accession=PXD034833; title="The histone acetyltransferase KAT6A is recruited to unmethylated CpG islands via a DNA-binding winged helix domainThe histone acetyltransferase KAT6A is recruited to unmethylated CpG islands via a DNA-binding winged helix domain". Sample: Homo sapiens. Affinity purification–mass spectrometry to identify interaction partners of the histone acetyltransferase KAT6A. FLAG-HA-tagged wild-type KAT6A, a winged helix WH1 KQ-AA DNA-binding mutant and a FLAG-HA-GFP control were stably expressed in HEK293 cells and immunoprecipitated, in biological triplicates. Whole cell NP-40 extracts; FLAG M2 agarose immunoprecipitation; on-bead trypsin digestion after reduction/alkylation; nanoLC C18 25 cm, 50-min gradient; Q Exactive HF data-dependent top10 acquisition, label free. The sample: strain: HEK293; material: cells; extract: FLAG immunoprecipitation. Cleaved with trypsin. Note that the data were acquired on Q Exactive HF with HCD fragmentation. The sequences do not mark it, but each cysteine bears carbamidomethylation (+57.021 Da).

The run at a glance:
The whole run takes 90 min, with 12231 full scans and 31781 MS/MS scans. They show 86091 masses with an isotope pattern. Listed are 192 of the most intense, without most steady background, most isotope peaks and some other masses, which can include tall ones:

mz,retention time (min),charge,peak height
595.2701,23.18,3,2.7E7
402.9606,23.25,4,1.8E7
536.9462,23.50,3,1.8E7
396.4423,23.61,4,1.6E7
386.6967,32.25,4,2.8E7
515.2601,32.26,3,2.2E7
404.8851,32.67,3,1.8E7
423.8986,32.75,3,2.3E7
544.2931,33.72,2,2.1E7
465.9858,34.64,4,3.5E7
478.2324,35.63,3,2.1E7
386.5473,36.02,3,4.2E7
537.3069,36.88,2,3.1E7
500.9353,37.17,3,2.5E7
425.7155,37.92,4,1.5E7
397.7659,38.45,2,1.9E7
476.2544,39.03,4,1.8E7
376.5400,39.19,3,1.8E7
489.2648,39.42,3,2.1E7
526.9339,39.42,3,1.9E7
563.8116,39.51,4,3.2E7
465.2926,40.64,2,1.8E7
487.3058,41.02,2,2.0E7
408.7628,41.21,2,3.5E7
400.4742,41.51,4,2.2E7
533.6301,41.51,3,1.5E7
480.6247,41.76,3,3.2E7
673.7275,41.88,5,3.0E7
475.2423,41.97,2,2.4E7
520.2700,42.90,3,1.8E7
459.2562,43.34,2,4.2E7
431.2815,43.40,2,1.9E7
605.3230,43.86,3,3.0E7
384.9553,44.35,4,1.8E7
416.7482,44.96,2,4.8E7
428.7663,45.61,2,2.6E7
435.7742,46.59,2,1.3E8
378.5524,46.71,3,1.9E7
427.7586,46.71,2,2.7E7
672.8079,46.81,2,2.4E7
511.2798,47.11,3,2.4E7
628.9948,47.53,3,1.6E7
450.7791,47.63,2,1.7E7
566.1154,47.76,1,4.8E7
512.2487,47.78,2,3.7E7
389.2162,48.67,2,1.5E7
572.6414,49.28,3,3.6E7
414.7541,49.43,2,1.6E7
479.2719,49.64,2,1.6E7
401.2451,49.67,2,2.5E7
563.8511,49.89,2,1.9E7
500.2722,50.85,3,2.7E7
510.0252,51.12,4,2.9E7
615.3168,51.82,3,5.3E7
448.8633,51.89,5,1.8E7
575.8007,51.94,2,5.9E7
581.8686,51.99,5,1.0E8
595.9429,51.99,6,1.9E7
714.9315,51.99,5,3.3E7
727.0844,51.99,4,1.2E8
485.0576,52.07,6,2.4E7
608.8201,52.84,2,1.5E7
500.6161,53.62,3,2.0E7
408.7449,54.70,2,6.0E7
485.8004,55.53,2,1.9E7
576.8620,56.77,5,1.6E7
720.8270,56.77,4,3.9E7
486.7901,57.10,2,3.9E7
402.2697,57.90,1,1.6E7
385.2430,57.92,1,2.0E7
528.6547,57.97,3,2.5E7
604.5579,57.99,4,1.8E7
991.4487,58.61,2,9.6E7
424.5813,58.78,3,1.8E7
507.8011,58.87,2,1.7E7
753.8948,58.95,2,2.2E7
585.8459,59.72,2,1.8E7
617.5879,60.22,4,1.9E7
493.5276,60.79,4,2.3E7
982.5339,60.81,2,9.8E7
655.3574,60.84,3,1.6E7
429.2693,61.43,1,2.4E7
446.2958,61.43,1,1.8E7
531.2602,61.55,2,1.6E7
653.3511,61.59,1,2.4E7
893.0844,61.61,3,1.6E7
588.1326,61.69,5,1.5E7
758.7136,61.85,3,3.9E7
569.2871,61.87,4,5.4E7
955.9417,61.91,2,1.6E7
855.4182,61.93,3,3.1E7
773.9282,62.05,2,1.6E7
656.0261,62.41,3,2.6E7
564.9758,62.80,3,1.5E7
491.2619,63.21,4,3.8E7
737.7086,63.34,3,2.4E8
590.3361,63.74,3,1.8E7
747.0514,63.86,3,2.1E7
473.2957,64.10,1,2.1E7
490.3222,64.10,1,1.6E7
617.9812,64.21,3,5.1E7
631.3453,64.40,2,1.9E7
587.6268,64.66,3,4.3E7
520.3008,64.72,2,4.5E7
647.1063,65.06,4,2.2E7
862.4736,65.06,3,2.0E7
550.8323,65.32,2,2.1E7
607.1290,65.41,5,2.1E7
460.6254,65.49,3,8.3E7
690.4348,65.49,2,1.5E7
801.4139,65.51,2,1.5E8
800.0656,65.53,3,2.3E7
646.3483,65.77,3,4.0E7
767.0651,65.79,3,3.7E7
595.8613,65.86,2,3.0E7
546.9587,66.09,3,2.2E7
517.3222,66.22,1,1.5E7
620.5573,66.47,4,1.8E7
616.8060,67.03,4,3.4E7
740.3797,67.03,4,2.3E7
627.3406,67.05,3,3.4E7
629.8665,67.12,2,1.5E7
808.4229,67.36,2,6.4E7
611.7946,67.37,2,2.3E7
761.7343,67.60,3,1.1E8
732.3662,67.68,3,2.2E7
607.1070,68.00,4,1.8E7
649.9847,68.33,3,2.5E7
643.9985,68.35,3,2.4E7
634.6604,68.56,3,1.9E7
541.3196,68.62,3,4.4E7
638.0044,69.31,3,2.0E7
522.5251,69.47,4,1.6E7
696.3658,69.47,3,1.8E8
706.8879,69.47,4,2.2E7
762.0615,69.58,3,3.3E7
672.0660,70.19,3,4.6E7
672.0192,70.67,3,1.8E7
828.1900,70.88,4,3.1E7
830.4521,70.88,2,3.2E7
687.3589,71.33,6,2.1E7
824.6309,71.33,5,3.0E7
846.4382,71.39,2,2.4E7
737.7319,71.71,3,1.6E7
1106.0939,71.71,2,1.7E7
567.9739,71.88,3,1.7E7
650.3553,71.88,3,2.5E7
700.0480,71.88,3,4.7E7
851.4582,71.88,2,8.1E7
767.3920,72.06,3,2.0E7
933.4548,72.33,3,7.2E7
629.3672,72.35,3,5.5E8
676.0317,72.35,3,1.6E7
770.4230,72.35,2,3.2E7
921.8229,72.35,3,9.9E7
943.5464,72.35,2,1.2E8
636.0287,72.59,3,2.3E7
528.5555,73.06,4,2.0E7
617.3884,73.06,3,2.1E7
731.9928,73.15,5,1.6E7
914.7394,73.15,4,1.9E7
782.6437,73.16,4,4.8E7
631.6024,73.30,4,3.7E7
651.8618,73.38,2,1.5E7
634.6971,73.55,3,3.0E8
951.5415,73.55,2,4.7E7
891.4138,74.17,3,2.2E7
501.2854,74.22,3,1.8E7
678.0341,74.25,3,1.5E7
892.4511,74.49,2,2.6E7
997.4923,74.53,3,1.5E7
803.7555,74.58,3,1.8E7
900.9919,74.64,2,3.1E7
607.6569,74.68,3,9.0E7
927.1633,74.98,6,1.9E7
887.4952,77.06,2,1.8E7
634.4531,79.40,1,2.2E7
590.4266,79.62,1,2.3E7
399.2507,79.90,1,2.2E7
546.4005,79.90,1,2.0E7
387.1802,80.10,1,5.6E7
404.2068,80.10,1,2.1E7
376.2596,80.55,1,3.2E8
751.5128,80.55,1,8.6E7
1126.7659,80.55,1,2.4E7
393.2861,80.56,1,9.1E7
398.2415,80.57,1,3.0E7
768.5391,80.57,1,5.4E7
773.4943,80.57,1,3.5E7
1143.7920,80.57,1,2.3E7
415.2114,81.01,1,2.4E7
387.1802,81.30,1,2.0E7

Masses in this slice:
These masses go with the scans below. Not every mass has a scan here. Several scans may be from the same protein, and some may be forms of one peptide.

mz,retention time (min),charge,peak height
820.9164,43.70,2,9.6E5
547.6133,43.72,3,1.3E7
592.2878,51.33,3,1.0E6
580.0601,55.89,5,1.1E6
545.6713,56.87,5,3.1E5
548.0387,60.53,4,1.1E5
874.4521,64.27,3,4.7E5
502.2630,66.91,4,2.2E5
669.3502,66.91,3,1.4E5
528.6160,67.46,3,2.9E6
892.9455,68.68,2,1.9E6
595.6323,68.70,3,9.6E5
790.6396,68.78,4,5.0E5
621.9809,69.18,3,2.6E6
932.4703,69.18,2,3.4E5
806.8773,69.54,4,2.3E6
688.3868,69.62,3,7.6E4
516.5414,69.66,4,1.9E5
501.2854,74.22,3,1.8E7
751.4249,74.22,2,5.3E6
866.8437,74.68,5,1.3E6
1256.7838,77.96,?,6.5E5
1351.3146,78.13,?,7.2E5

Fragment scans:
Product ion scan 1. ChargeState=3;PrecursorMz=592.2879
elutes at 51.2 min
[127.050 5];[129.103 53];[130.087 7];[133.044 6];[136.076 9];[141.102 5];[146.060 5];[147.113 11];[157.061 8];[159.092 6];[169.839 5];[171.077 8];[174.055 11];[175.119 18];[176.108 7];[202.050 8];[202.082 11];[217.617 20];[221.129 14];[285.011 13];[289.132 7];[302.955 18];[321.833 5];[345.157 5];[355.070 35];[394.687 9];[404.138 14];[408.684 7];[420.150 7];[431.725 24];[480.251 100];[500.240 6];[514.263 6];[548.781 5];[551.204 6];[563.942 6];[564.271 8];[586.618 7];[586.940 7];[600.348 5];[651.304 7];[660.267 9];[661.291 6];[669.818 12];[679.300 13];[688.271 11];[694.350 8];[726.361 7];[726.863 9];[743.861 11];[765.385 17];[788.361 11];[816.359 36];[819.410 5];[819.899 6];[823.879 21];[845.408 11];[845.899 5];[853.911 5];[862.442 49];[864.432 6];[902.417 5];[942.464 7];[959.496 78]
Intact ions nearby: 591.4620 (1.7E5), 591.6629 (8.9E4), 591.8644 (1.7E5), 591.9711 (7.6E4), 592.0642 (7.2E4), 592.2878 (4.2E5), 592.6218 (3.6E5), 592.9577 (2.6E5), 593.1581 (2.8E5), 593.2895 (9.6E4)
Match: KCGWFHPPANEIYR (0.99)
Fragment annotation:
133.044: C(cam) immonium
136.076: Y immonium
159.092: W immonium
175.119: y1
289.132: b2
404.138: int. CGW
408.684: b6²⁺
431.725: y7²⁺
480.251: y8²⁺
548.781: y9²⁺
551.204: int. CGWF
586.618: p-NH3³⁺
651.304: a5
661.291: b5-H2O
679.300: b5
694.350: y5
743.861: y12²⁺
765.385: y6
788.361: a6
816.359: b6
823.879: y13²⁺
845.408: y7-NH3
862.442: y7
942.464: y8-NH3
959.496: y8

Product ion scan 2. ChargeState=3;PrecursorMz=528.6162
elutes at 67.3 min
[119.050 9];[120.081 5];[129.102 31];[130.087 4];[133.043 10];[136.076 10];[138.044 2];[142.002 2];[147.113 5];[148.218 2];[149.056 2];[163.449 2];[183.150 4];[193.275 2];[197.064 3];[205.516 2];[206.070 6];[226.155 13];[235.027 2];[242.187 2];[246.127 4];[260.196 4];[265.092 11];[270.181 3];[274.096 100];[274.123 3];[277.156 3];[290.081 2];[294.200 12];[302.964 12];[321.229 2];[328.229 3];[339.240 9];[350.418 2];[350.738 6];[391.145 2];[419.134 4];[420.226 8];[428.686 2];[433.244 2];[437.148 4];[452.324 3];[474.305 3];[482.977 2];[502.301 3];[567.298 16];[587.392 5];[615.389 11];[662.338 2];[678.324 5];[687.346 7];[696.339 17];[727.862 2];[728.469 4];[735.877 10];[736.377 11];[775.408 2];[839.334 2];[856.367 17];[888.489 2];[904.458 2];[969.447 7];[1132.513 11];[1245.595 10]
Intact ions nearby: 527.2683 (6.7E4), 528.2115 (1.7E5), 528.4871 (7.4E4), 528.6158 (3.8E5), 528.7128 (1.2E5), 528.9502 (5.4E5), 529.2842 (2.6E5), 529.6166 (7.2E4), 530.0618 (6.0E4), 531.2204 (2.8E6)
Match: LPKLYLCEFCLK (0.99)
Fragment annotation:
120.081: F immonium
129.102: y1-H2O
130.087: y1-NH3
133.043: C(cam) immonium
136.076: Y immonium
147.113: y1
183.150: a2
242.187: y2-H2O
260.196: y2
321.229: b3-H2O
339.240: b3
419.134: int. CEF-H2O
420.226: y3
428.686: y6²⁺
437.148: int. CEF
452.324: b4
502.301: int. PKLY
567.298: y4
587.392: a5
615.389: b5
678.324: y5-H2O
687.346: y10²⁺
696.339: y5
728.469: b6
735.877: y11²⁺
736.377: y11²⁺ isotope
839.334: y6-NH3
856.367: y6
888.489: b7
969.447: y7
1132.513: y8
1245.595: y9

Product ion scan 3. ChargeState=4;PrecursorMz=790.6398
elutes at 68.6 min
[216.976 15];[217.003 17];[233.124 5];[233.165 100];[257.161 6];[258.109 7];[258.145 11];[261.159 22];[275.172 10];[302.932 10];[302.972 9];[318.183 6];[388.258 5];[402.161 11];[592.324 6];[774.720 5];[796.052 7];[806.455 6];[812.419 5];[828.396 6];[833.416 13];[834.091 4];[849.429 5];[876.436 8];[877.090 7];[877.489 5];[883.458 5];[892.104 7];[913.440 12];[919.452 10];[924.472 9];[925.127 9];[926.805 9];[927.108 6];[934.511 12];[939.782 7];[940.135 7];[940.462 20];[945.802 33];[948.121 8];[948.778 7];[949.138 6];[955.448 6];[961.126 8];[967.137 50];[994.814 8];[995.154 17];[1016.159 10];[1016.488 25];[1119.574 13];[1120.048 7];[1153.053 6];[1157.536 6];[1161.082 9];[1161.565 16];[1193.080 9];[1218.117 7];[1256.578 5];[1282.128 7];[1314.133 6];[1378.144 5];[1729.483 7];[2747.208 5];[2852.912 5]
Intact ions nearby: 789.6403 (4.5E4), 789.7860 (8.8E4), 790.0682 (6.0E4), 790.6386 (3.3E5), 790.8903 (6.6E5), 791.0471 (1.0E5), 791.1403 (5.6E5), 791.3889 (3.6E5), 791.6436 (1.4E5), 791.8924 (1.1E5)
Match: LFGSQEIM[+15.9949]TEKDM[+15.9949]ELFRDIQEQALQK (0.90)
Fragment annotation:
233.165: a2
257.161: y2-H2O
258.109: int. QE
258.145: y2-NH3
261.159: b2
275.172: y2
318.183: b3
388.258: y3
402.161: int. GSQE
833.416: y20³⁺
876.436: y21³⁺
940.462: y15²⁺
948.121: y23³⁺
967.137: y24³⁺
1016.159: y25³⁺
1016.488: y25³⁺ isotope
1119.574: y18²⁺
1161.082: y19-CH4SO²⁺
1193.080: y19²⁺
1314.133: y21²⁺
1378.144: y22²⁺

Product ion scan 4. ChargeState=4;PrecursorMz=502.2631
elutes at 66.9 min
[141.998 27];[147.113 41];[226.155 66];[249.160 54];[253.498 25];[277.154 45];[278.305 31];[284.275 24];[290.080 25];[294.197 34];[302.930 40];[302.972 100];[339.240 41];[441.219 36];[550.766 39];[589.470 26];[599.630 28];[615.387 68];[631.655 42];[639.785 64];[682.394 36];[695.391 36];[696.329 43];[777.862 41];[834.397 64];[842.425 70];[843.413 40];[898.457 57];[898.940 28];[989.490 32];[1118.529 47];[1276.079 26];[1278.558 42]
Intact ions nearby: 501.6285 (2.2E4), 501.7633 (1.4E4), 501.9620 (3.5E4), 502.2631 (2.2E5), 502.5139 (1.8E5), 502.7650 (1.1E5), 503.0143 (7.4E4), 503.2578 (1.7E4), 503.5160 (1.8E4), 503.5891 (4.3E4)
Compared with scan 2, this peptide measures about 422.20 Da heavier. Recurring here: that scan's b3, b5 and y1. Moved by the same mass: scan 2's y2 to 682.394 (y5 here), y3 to 842.425 (y6 here), y4 to 989.490 (y7 here), y5 to 1118.529 (y8 here), y6 to 1278.558 (y9 here).
Match: LPKLYLCEFCLKYMK (0.99)
Fragment annotation:
147.113: y1
226.155: int. PK
249.160: int. LY-CO
277.154: int. LY
290.080: int. CE
339.240: b3
441.219: y3
550.766: y8-H2O²⁺
615.387: b5
631.655: y14³⁺
639.785: y9²⁺
682.394: y5
696.329: y10²⁺
777.862: y11²⁺
834.397: y12²⁺
842.425: y6
898.457: y13²⁺
989.490: y7
1118.529: y8
1278.558: y9

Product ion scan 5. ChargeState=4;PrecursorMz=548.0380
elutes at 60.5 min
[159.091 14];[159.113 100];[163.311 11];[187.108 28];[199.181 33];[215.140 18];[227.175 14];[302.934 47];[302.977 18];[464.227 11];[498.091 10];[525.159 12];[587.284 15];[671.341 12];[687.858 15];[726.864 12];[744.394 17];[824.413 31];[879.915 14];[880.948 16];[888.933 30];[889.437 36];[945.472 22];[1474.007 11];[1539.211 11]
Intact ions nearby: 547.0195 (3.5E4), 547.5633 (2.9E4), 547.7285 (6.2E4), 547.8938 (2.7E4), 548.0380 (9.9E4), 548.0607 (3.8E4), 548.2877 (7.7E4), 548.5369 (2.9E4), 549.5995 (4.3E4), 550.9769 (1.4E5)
Match: SVILECLYHQN[+0.9840]DKQISIK (0.40); alternatively SVILECLYHQNDKQ[+0.9840]ISIK (0.25); alternatively SVILECLYHQ[+0.9840]NDKQISIK (0.20)
The doubt is over which residue is modified.
Fragment annotation (best match):
159.113: a2
187.108: b2
199.181: int. IL-CO
227.175: int. IL
687.858: y11²⁺
744.394: y12²⁺
824.413: y13²⁺
888.933: y14²⁺
889.437: y14²⁺ isotope
945.472: y15²⁺

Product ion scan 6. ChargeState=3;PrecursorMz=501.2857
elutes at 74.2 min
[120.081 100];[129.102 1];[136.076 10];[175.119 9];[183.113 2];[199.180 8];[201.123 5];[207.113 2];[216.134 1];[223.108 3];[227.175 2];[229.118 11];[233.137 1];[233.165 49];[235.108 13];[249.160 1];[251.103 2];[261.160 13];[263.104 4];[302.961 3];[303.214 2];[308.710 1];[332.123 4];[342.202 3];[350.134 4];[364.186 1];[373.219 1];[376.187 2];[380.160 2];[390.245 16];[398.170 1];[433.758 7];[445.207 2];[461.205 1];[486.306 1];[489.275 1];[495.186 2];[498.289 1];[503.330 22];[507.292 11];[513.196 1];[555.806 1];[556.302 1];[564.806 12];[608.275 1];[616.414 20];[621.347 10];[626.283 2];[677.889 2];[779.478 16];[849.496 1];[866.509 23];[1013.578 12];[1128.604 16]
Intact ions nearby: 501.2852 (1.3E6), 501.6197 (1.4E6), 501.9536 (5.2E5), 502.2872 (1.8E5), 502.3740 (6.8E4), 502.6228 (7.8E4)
Match: FLIDFSYLLSKR (0.99)
Fragment annotation:
120.081: F immonium
136.076: Y immonium
175.119: y1
183.113: int. LS-H2O
199.180: int. LI-CO
201.123: int. LS
207.113: int. FS-CO
216.134: int. SK
223.108: int. SY-CO
227.175: int. LI
229.118: int. ID
233.165: a2
235.108: int. FS
251.103: int. SY
261.160: b2
263.104: int. DF
303.214: y2
308.710: y5²⁺
332.123: int. DFS-H2O
342.202: int. LID
350.134: int. DFS
364.186: int. SYL
373.219: y3-NH3
376.187: int. IDF
380.160: int. FSY-H2O
390.245: y3
398.170: int. FSY
433.758: y7²⁺
486.306: y4-NH3
489.275: b4
498.289: y8-H2O²⁺
503.330: y4
507.292: y8²⁺
513.196: int. DFSY
555.806: y9-H2O²⁺
564.806: y9²⁺
616.414: y5
621.347: y10²⁺
677.889: y11²⁺
779.478: y6
866.509: y7
1013.578: y8
1128.604: y9

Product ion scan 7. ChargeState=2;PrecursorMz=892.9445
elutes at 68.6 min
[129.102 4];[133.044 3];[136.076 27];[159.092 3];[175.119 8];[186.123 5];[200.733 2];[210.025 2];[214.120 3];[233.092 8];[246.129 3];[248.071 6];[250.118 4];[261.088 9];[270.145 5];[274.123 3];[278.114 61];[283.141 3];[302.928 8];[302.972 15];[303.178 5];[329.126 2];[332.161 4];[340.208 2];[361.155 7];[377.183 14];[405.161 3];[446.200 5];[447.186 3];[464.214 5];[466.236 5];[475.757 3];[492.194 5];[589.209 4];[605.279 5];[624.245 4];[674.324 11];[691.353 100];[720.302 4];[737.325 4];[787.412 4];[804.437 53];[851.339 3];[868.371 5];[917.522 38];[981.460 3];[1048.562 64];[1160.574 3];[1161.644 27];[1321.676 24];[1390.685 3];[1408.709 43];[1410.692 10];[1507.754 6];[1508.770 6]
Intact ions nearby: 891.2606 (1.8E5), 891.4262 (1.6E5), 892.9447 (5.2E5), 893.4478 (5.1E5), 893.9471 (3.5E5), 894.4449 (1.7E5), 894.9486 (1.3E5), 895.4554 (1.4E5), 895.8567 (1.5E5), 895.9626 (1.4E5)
Match: YNVSCIMILPQYQR (0.99)
Fragment annotation:
133.044: C(cam) immonium
136.076: Y immonium
175.119: y1
186.123: int. NV-CO
214.120: int. NV
246.129: int. CI-CO
248.071: int. SC
250.118: a2
261.088: b2-NH3
274.123: int. CI
278.114: b2
303.178: y2
361.155: int. SCI
377.183: b3
405.161: int. CIM
446.200: b4-H2O
447.186: b4-NH3
464.214: b4
492.194: int. SCIM
624.245: b5
674.324: y5-NH3
691.353: y5
720.302: b6-NH3
737.325: b6
787.412: y6-NH3
804.437: y6
851.339: b7-NH3
868.371: b7
917.522: y7
981.460: b8
1048.562: y8
1161.644: y9
1321.676: y10
1408.709: y11

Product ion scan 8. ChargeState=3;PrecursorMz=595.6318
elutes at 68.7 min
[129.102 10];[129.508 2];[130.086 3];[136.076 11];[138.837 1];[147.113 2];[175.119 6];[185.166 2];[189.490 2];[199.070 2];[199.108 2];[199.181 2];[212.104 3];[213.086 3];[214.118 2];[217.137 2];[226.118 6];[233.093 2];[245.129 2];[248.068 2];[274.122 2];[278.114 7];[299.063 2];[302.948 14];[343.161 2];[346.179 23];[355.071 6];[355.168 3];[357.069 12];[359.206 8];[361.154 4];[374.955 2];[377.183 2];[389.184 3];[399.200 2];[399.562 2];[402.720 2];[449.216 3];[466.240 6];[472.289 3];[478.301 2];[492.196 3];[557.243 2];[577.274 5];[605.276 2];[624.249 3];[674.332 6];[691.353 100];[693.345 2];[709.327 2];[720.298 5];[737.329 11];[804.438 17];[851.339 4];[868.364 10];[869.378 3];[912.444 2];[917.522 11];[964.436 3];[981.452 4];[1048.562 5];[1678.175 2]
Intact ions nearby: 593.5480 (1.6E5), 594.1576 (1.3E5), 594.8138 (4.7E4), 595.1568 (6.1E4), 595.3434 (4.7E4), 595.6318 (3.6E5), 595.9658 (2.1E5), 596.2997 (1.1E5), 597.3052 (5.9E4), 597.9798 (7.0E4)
The same neutral mass as scan 7, in a different charge state and at about the same time. Shared peaks include that scan's b6, b7, b8, y1, y5, y6, y7 and y8.
Match: YNVSCIMILPQYQR (0.99)
Fragment annotation:
136.076: Y immonium
175.119: y1
214.118: int. NV
226.118: int. PQ
248.068: int. SC
274.122: int. CI
278.114: b2
346.179: y5²⁺
361.154: int. SCI
377.183: b3
389.184: int. PQY
402.720: y6²⁺
449.216: y3-NH3
466.240: y3
492.196: int. SCIM
577.274: y4-NH3
624.249: b5
674.332: y5-NH3
691.353: y5
720.298: b6-NH3
737.329: b6
804.438: y6
851.339: b7-NH3
868.364: b7
917.522: y7
964.436: b8-NH3
981.452: b8
1048.562: y8

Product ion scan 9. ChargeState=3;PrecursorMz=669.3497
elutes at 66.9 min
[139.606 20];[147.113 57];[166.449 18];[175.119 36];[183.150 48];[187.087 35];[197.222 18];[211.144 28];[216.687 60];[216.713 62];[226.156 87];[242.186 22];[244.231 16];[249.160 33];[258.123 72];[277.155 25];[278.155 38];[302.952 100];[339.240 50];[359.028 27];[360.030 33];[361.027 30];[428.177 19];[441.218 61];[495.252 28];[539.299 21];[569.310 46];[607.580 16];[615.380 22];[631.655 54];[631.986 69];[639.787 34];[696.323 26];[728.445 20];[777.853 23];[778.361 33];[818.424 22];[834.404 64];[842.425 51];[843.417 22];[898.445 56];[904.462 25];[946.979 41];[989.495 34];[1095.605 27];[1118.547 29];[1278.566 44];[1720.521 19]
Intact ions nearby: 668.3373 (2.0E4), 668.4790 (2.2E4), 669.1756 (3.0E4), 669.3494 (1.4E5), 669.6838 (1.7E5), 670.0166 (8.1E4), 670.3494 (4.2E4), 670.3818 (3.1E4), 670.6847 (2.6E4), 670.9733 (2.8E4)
The same neutral mass as scan 4, at another charge and at about the same time. The peaks in common include scan 4's y8, y9, y9²⁺, y10²⁺, y11²⁺, y12²⁺, y13²⁺ and y14³⁺.
Match: LPKLYLCEFCLKYMK (0.99)
Fragment annotation:
147.113: y1
183.150: a2
211.144: b2
226.156: int. PK
242.186: int. KL
249.160: int. LY-CO
277.155: int. LY
278.155: y2
339.240: b3
441.218: y3
495.252: y7²⁺
569.310: y4
615.380: b5
631.655: y14³⁺
631.986: y14³⁺ isotope
639.787: y9²⁺
696.323: y10²⁺
777.853: y11²⁺
778.361: y11²⁺ isotope
834.404: y12²⁺
842.425: y6
898.445: y13²⁺
946.979: y14²⁺
989.495: y7
1118.547: y8
1278.566: y9

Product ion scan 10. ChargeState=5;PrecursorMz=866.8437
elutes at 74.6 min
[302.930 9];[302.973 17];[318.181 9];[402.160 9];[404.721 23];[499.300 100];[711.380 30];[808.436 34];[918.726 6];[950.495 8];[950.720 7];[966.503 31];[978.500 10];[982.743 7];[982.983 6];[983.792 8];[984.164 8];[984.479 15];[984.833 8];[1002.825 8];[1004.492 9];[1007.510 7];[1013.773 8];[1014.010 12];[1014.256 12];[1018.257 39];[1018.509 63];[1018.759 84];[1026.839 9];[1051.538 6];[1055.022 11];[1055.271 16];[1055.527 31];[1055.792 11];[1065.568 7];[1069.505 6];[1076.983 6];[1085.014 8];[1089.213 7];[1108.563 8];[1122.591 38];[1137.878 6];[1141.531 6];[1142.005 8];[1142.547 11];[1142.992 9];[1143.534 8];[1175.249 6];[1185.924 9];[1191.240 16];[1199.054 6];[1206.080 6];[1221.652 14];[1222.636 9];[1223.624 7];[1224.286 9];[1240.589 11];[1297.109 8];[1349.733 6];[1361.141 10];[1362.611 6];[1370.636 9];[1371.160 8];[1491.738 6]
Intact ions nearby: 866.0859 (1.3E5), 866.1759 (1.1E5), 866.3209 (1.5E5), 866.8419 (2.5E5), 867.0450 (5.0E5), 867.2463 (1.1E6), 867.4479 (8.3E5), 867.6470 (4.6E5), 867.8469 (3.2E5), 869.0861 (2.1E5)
Match: LFGSQEIMTEKDMELFRDIQEQALQKVGVTGPPDPQVR (0.90)
Fragment annotation:
318.181: b3
402.160: int. GSQE
404.721: y7²⁺
499.300: y4
711.380: y6
808.436: y7
966.503: y9
1065.568: y10
1089.213: b28³⁺
1108.563: y29³⁺
1122.591: y11
1142.547: b19²⁺
1185.924: y31³⁺
1221.652: y12
1223.624: y32³⁺
1349.733: y13
1362.611: b12-NH3
1370.636: b23²⁺

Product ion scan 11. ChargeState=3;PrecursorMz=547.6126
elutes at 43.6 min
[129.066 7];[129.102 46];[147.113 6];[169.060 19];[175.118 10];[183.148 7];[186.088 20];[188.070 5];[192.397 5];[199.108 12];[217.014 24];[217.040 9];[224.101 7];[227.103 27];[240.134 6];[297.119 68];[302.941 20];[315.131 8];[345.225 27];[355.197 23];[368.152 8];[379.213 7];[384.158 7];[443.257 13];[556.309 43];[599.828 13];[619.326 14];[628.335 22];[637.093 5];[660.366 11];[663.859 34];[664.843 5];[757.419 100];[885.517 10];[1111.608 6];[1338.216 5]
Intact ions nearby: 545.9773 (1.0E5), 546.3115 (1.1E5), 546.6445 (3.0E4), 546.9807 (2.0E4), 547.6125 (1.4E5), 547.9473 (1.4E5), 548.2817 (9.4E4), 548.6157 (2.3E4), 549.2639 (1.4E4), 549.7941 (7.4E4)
Match: EGQAGSPEKPLSDLGR (0.99)
Fragment annotation:
129.066: int. AG
169.060: b2-H2O
175.118: y1
186.088: int. GQ
199.108: int. PE-CO
227.103: int. PE
297.119: b3-H2O
315.131: b3
345.225: y3
355.197: int. PEK
368.152: b4-H2O
379.213: y7²⁺
443.257: y8²⁺
556.309: y10²⁺
599.828: y11²⁺
619.326: y12-H2O²⁺
628.335: y12²⁺
660.366: y6
663.859: y13²⁺
757.419: y7
885.517: y8
1111.608: y10

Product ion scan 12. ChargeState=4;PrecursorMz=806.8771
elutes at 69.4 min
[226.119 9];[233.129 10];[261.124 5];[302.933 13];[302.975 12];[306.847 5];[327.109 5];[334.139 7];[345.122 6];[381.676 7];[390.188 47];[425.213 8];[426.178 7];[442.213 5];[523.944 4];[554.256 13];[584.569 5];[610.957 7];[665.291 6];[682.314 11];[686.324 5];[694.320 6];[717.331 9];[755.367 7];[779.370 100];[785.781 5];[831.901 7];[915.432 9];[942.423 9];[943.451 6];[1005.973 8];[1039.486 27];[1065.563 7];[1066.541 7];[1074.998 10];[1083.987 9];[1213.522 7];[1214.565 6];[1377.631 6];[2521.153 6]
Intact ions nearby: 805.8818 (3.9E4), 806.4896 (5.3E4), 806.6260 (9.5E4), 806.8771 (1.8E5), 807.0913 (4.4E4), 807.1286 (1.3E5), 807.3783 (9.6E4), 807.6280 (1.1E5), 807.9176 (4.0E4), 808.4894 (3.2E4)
Match: CPSVIEFGKYEIHTWYSSPYPQEYSR via the M+1 peak (0.90)
Fragment annotation:
226.119: int. PQ
233.129: int. PY-CO
261.124: int. PY
327.109: b3-H2O
334.139: int. EFG
345.122: b3
381.676: y6-NH3²⁺
390.188: y6²⁺
425.213: y3
426.178: b4-H2O
554.256: y4
665.291: y5-NH3
682.314: y5
686.324: b6
779.370: y6
915.432: b15-H2O²⁺
942.423: y7
1005.973: b16²⁺
1039.486: y8
1083.987: b18-H2O²⁺
1214.565: b20-NH3²⁺
2521.153: y20-NH3

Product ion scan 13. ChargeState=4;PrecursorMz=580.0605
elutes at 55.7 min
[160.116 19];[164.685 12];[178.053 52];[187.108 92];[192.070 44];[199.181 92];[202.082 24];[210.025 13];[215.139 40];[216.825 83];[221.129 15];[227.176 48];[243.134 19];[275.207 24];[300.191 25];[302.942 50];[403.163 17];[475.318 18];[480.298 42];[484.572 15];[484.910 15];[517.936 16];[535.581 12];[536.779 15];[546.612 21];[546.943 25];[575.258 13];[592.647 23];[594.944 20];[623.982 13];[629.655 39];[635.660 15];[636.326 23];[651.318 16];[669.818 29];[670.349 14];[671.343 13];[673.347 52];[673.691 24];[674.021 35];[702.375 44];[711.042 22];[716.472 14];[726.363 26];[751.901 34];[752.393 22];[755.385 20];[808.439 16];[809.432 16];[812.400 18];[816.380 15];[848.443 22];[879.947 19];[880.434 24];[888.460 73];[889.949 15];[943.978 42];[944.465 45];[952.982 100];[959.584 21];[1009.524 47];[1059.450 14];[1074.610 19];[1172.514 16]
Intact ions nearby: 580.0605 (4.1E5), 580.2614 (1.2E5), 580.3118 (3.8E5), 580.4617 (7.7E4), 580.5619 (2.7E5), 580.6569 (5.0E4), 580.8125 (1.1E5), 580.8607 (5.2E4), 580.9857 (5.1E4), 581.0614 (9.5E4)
Match: SVILECLYHQN[+0.9840]DKQISIKK (0.95)
Fragment annotation:
187.108: b2
275.207: y2
300.191: b3
403.163: int. LEC
475.318: y4
480.298: y8²⁺
592.647: y14³⁺
635.660: y15³⁺
673.347: y16³⁺
711.042: y17³⁺
716.472: y6
751.901: y12²⁺
808.439: y13²⁺
879.947: y14-NH3²⁺
888.460: y14²⁺
943.978: y15-H2O²⁺
944.465: y15-NH3²⁺
952.982: y15²⁺
959.584: y8
1009.524: y16²⁺
1074.610: y9

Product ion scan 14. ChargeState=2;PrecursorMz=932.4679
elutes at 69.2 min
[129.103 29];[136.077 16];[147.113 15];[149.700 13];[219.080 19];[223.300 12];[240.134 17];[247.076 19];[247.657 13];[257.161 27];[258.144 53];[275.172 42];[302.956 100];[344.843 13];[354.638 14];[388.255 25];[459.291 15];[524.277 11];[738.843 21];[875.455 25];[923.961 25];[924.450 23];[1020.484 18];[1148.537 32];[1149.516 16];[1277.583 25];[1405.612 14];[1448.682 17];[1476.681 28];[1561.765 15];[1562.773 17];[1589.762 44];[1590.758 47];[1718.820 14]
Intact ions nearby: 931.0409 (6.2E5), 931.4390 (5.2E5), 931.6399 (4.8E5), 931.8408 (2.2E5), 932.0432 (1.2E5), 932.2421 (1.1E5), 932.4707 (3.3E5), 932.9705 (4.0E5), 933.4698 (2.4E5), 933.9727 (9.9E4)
Match: DMELFRDIQEQALQK (0.99)
Fragment annotation:
129.103: y1-H2O
147.113: y1
219.080: a2
247.076: b2
257.161: y2-H2O
258.144: y2-NH3
275.172: y2
388.255: y3
459.291: y4
738.843: b12²⁺
923.961: p-NH3²⁺
1020.484: b8
1148.537: b9
1277.583: b10
1448.682: a12
1476.681: b12
1561.765: a13
1562.773: a13 isotope
1589.762: b13
1590.758: b13 isotope

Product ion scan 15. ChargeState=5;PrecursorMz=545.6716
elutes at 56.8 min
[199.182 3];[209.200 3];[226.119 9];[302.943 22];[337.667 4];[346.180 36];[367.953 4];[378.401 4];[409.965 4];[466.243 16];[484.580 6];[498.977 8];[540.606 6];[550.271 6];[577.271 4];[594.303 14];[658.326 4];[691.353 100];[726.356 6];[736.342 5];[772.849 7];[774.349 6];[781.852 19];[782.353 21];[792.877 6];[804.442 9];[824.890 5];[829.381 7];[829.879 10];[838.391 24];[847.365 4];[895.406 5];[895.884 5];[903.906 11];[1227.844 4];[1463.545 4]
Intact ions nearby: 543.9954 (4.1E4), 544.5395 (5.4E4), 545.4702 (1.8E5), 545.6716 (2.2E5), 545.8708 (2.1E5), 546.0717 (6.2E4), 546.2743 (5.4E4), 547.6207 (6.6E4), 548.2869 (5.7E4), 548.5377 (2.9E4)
Match: EKHCQQKYNVSCIMILPQYQR via the M+1 peak (0.90)
Fragment annotation:
226.119: int. PQ
337.667: y5-NH3²⁺
346.180: y5²⁺
466.243: y3
577.271: y4-NH3
594.303: y4
658.326: b10²⁺
691.353: y5
772.849: b12-H2O²⁺
781.852: b12²⁺
782.353: b12²⁺ isotope
804.442: y6
829.381: b13-H2O²⁺
829.879: b13-NH3²⁺
838.391: b13²⁺
895.406: b14-NH3²⁺
903.906: b14²⁺

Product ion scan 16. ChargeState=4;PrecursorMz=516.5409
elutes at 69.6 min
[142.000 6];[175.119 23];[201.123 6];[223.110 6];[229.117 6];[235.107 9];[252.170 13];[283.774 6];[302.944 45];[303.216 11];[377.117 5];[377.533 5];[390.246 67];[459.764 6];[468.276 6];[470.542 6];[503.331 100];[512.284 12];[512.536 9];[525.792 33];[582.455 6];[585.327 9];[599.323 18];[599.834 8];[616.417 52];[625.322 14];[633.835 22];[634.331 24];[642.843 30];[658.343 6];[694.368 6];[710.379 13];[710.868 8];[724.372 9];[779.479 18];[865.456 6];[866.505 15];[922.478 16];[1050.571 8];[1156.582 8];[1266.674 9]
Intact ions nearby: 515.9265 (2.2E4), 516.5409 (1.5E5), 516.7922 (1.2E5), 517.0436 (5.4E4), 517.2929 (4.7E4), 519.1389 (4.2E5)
Relative to scan 6, the neutral mass is about 561.30 Da heavier. Shared peaks include scan 6's y1, y2, y3, y4, y5, y6 and y7. Moved by the same mass: scan 6's b4 to 1050.571 (b9 here).
Match: KGYGRFLIDFSYLLSKR (0.99)
Fragment annotation:
175.119: y1
201.123: int. LS
229.117: int. ID
235.107: int. FS
252.170: y4²⁺
303.216: y2
390.246: y3
459.764: b8-NH3²⁺
468.276: b8²⁺
503.331: y4
512.284: p-NH3⁴⁺
512.536: p-NH3⁴⁺ isotope
525.792: b9²⁺
599.323: b10²⁺
616.417: y5
633.835: b11-H2O²⁺
634.331: b11-NH3²⁺
642.843: b11²⁺
724.372: b12²⁺
779.479: y6
866.505: y7
1050.571: b9
1266.674: b11-H2O

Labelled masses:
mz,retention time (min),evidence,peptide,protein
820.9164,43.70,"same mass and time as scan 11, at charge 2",EGQAGSPEKPLSDLGR,KAT6A (or a close relative)
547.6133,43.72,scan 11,EGQAGSPEKPLSDLGR,KAT6A (or a close relative)
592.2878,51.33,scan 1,KCGWFHPPANEIYR,KAT6A (or a close relative)
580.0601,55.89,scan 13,SVILECLYHQN[+0.9840]DKQISIKK,KAT6A
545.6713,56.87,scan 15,EKHCQQKYNVSCIMILPQYQR via the M+1 peak,KAT6A
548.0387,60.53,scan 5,SVILECLYHQN[+0.9840]DKQISIK (site uncertain),KAT6A
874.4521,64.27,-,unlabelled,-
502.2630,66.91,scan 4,LPKLYLCEFCLKYMK,KAT6A (or a close relative)
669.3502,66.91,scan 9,LPKLYLCEFCLKYMK,KAT6A (or a close relative)
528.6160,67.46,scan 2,LPKLYLCEFCLK,KAT6A (or a close relative)
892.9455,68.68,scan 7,YNVSCIMILPQYQR,KAT6A
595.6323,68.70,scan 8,YNVSCIMILPQYQR,KAT6A
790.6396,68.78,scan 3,LFGSQEIM[+15.9949]TEKDM[+15.9949]ELFRDIQEQALQK,KAT6A
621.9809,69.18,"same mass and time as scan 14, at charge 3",DMELFRDIQEQALQK,KAT6A
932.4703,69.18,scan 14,DMELFRDIQEQALQK,KAT6A
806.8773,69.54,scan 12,CPSVIEFGKYEIHTWYSSPYPQEYSR via the M+1 peak,KAT6A
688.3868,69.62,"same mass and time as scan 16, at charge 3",KGYGRFLIDFSYLLSKR,KAT6A
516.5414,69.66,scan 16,KGYGRFLIDFSYLLSKR,KAT6A
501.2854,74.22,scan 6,FLIDFSYLLSKR,KAT6A
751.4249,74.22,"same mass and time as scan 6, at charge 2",FLIDFSYLLSKR,KAT6A
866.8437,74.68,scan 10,LFGSQEIMTEKDMELFRDIQEQALQKVGVTGPPDPQVR,KAT6A
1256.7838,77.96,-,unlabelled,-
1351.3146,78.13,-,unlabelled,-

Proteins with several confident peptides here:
- Scans 1, 2, 3, 4, 5, 6, 7, 8, 9, 10, 11, 12, 13, 14, 15 and 16: 14 peptides of Histone acetyltransferase KAT6A (KAT6A, Q92794). These scans cover residues 470-548, 559-572, 635-688 and 697-715 of its 2004 residues. 4 of the peptides could also come from a close relative.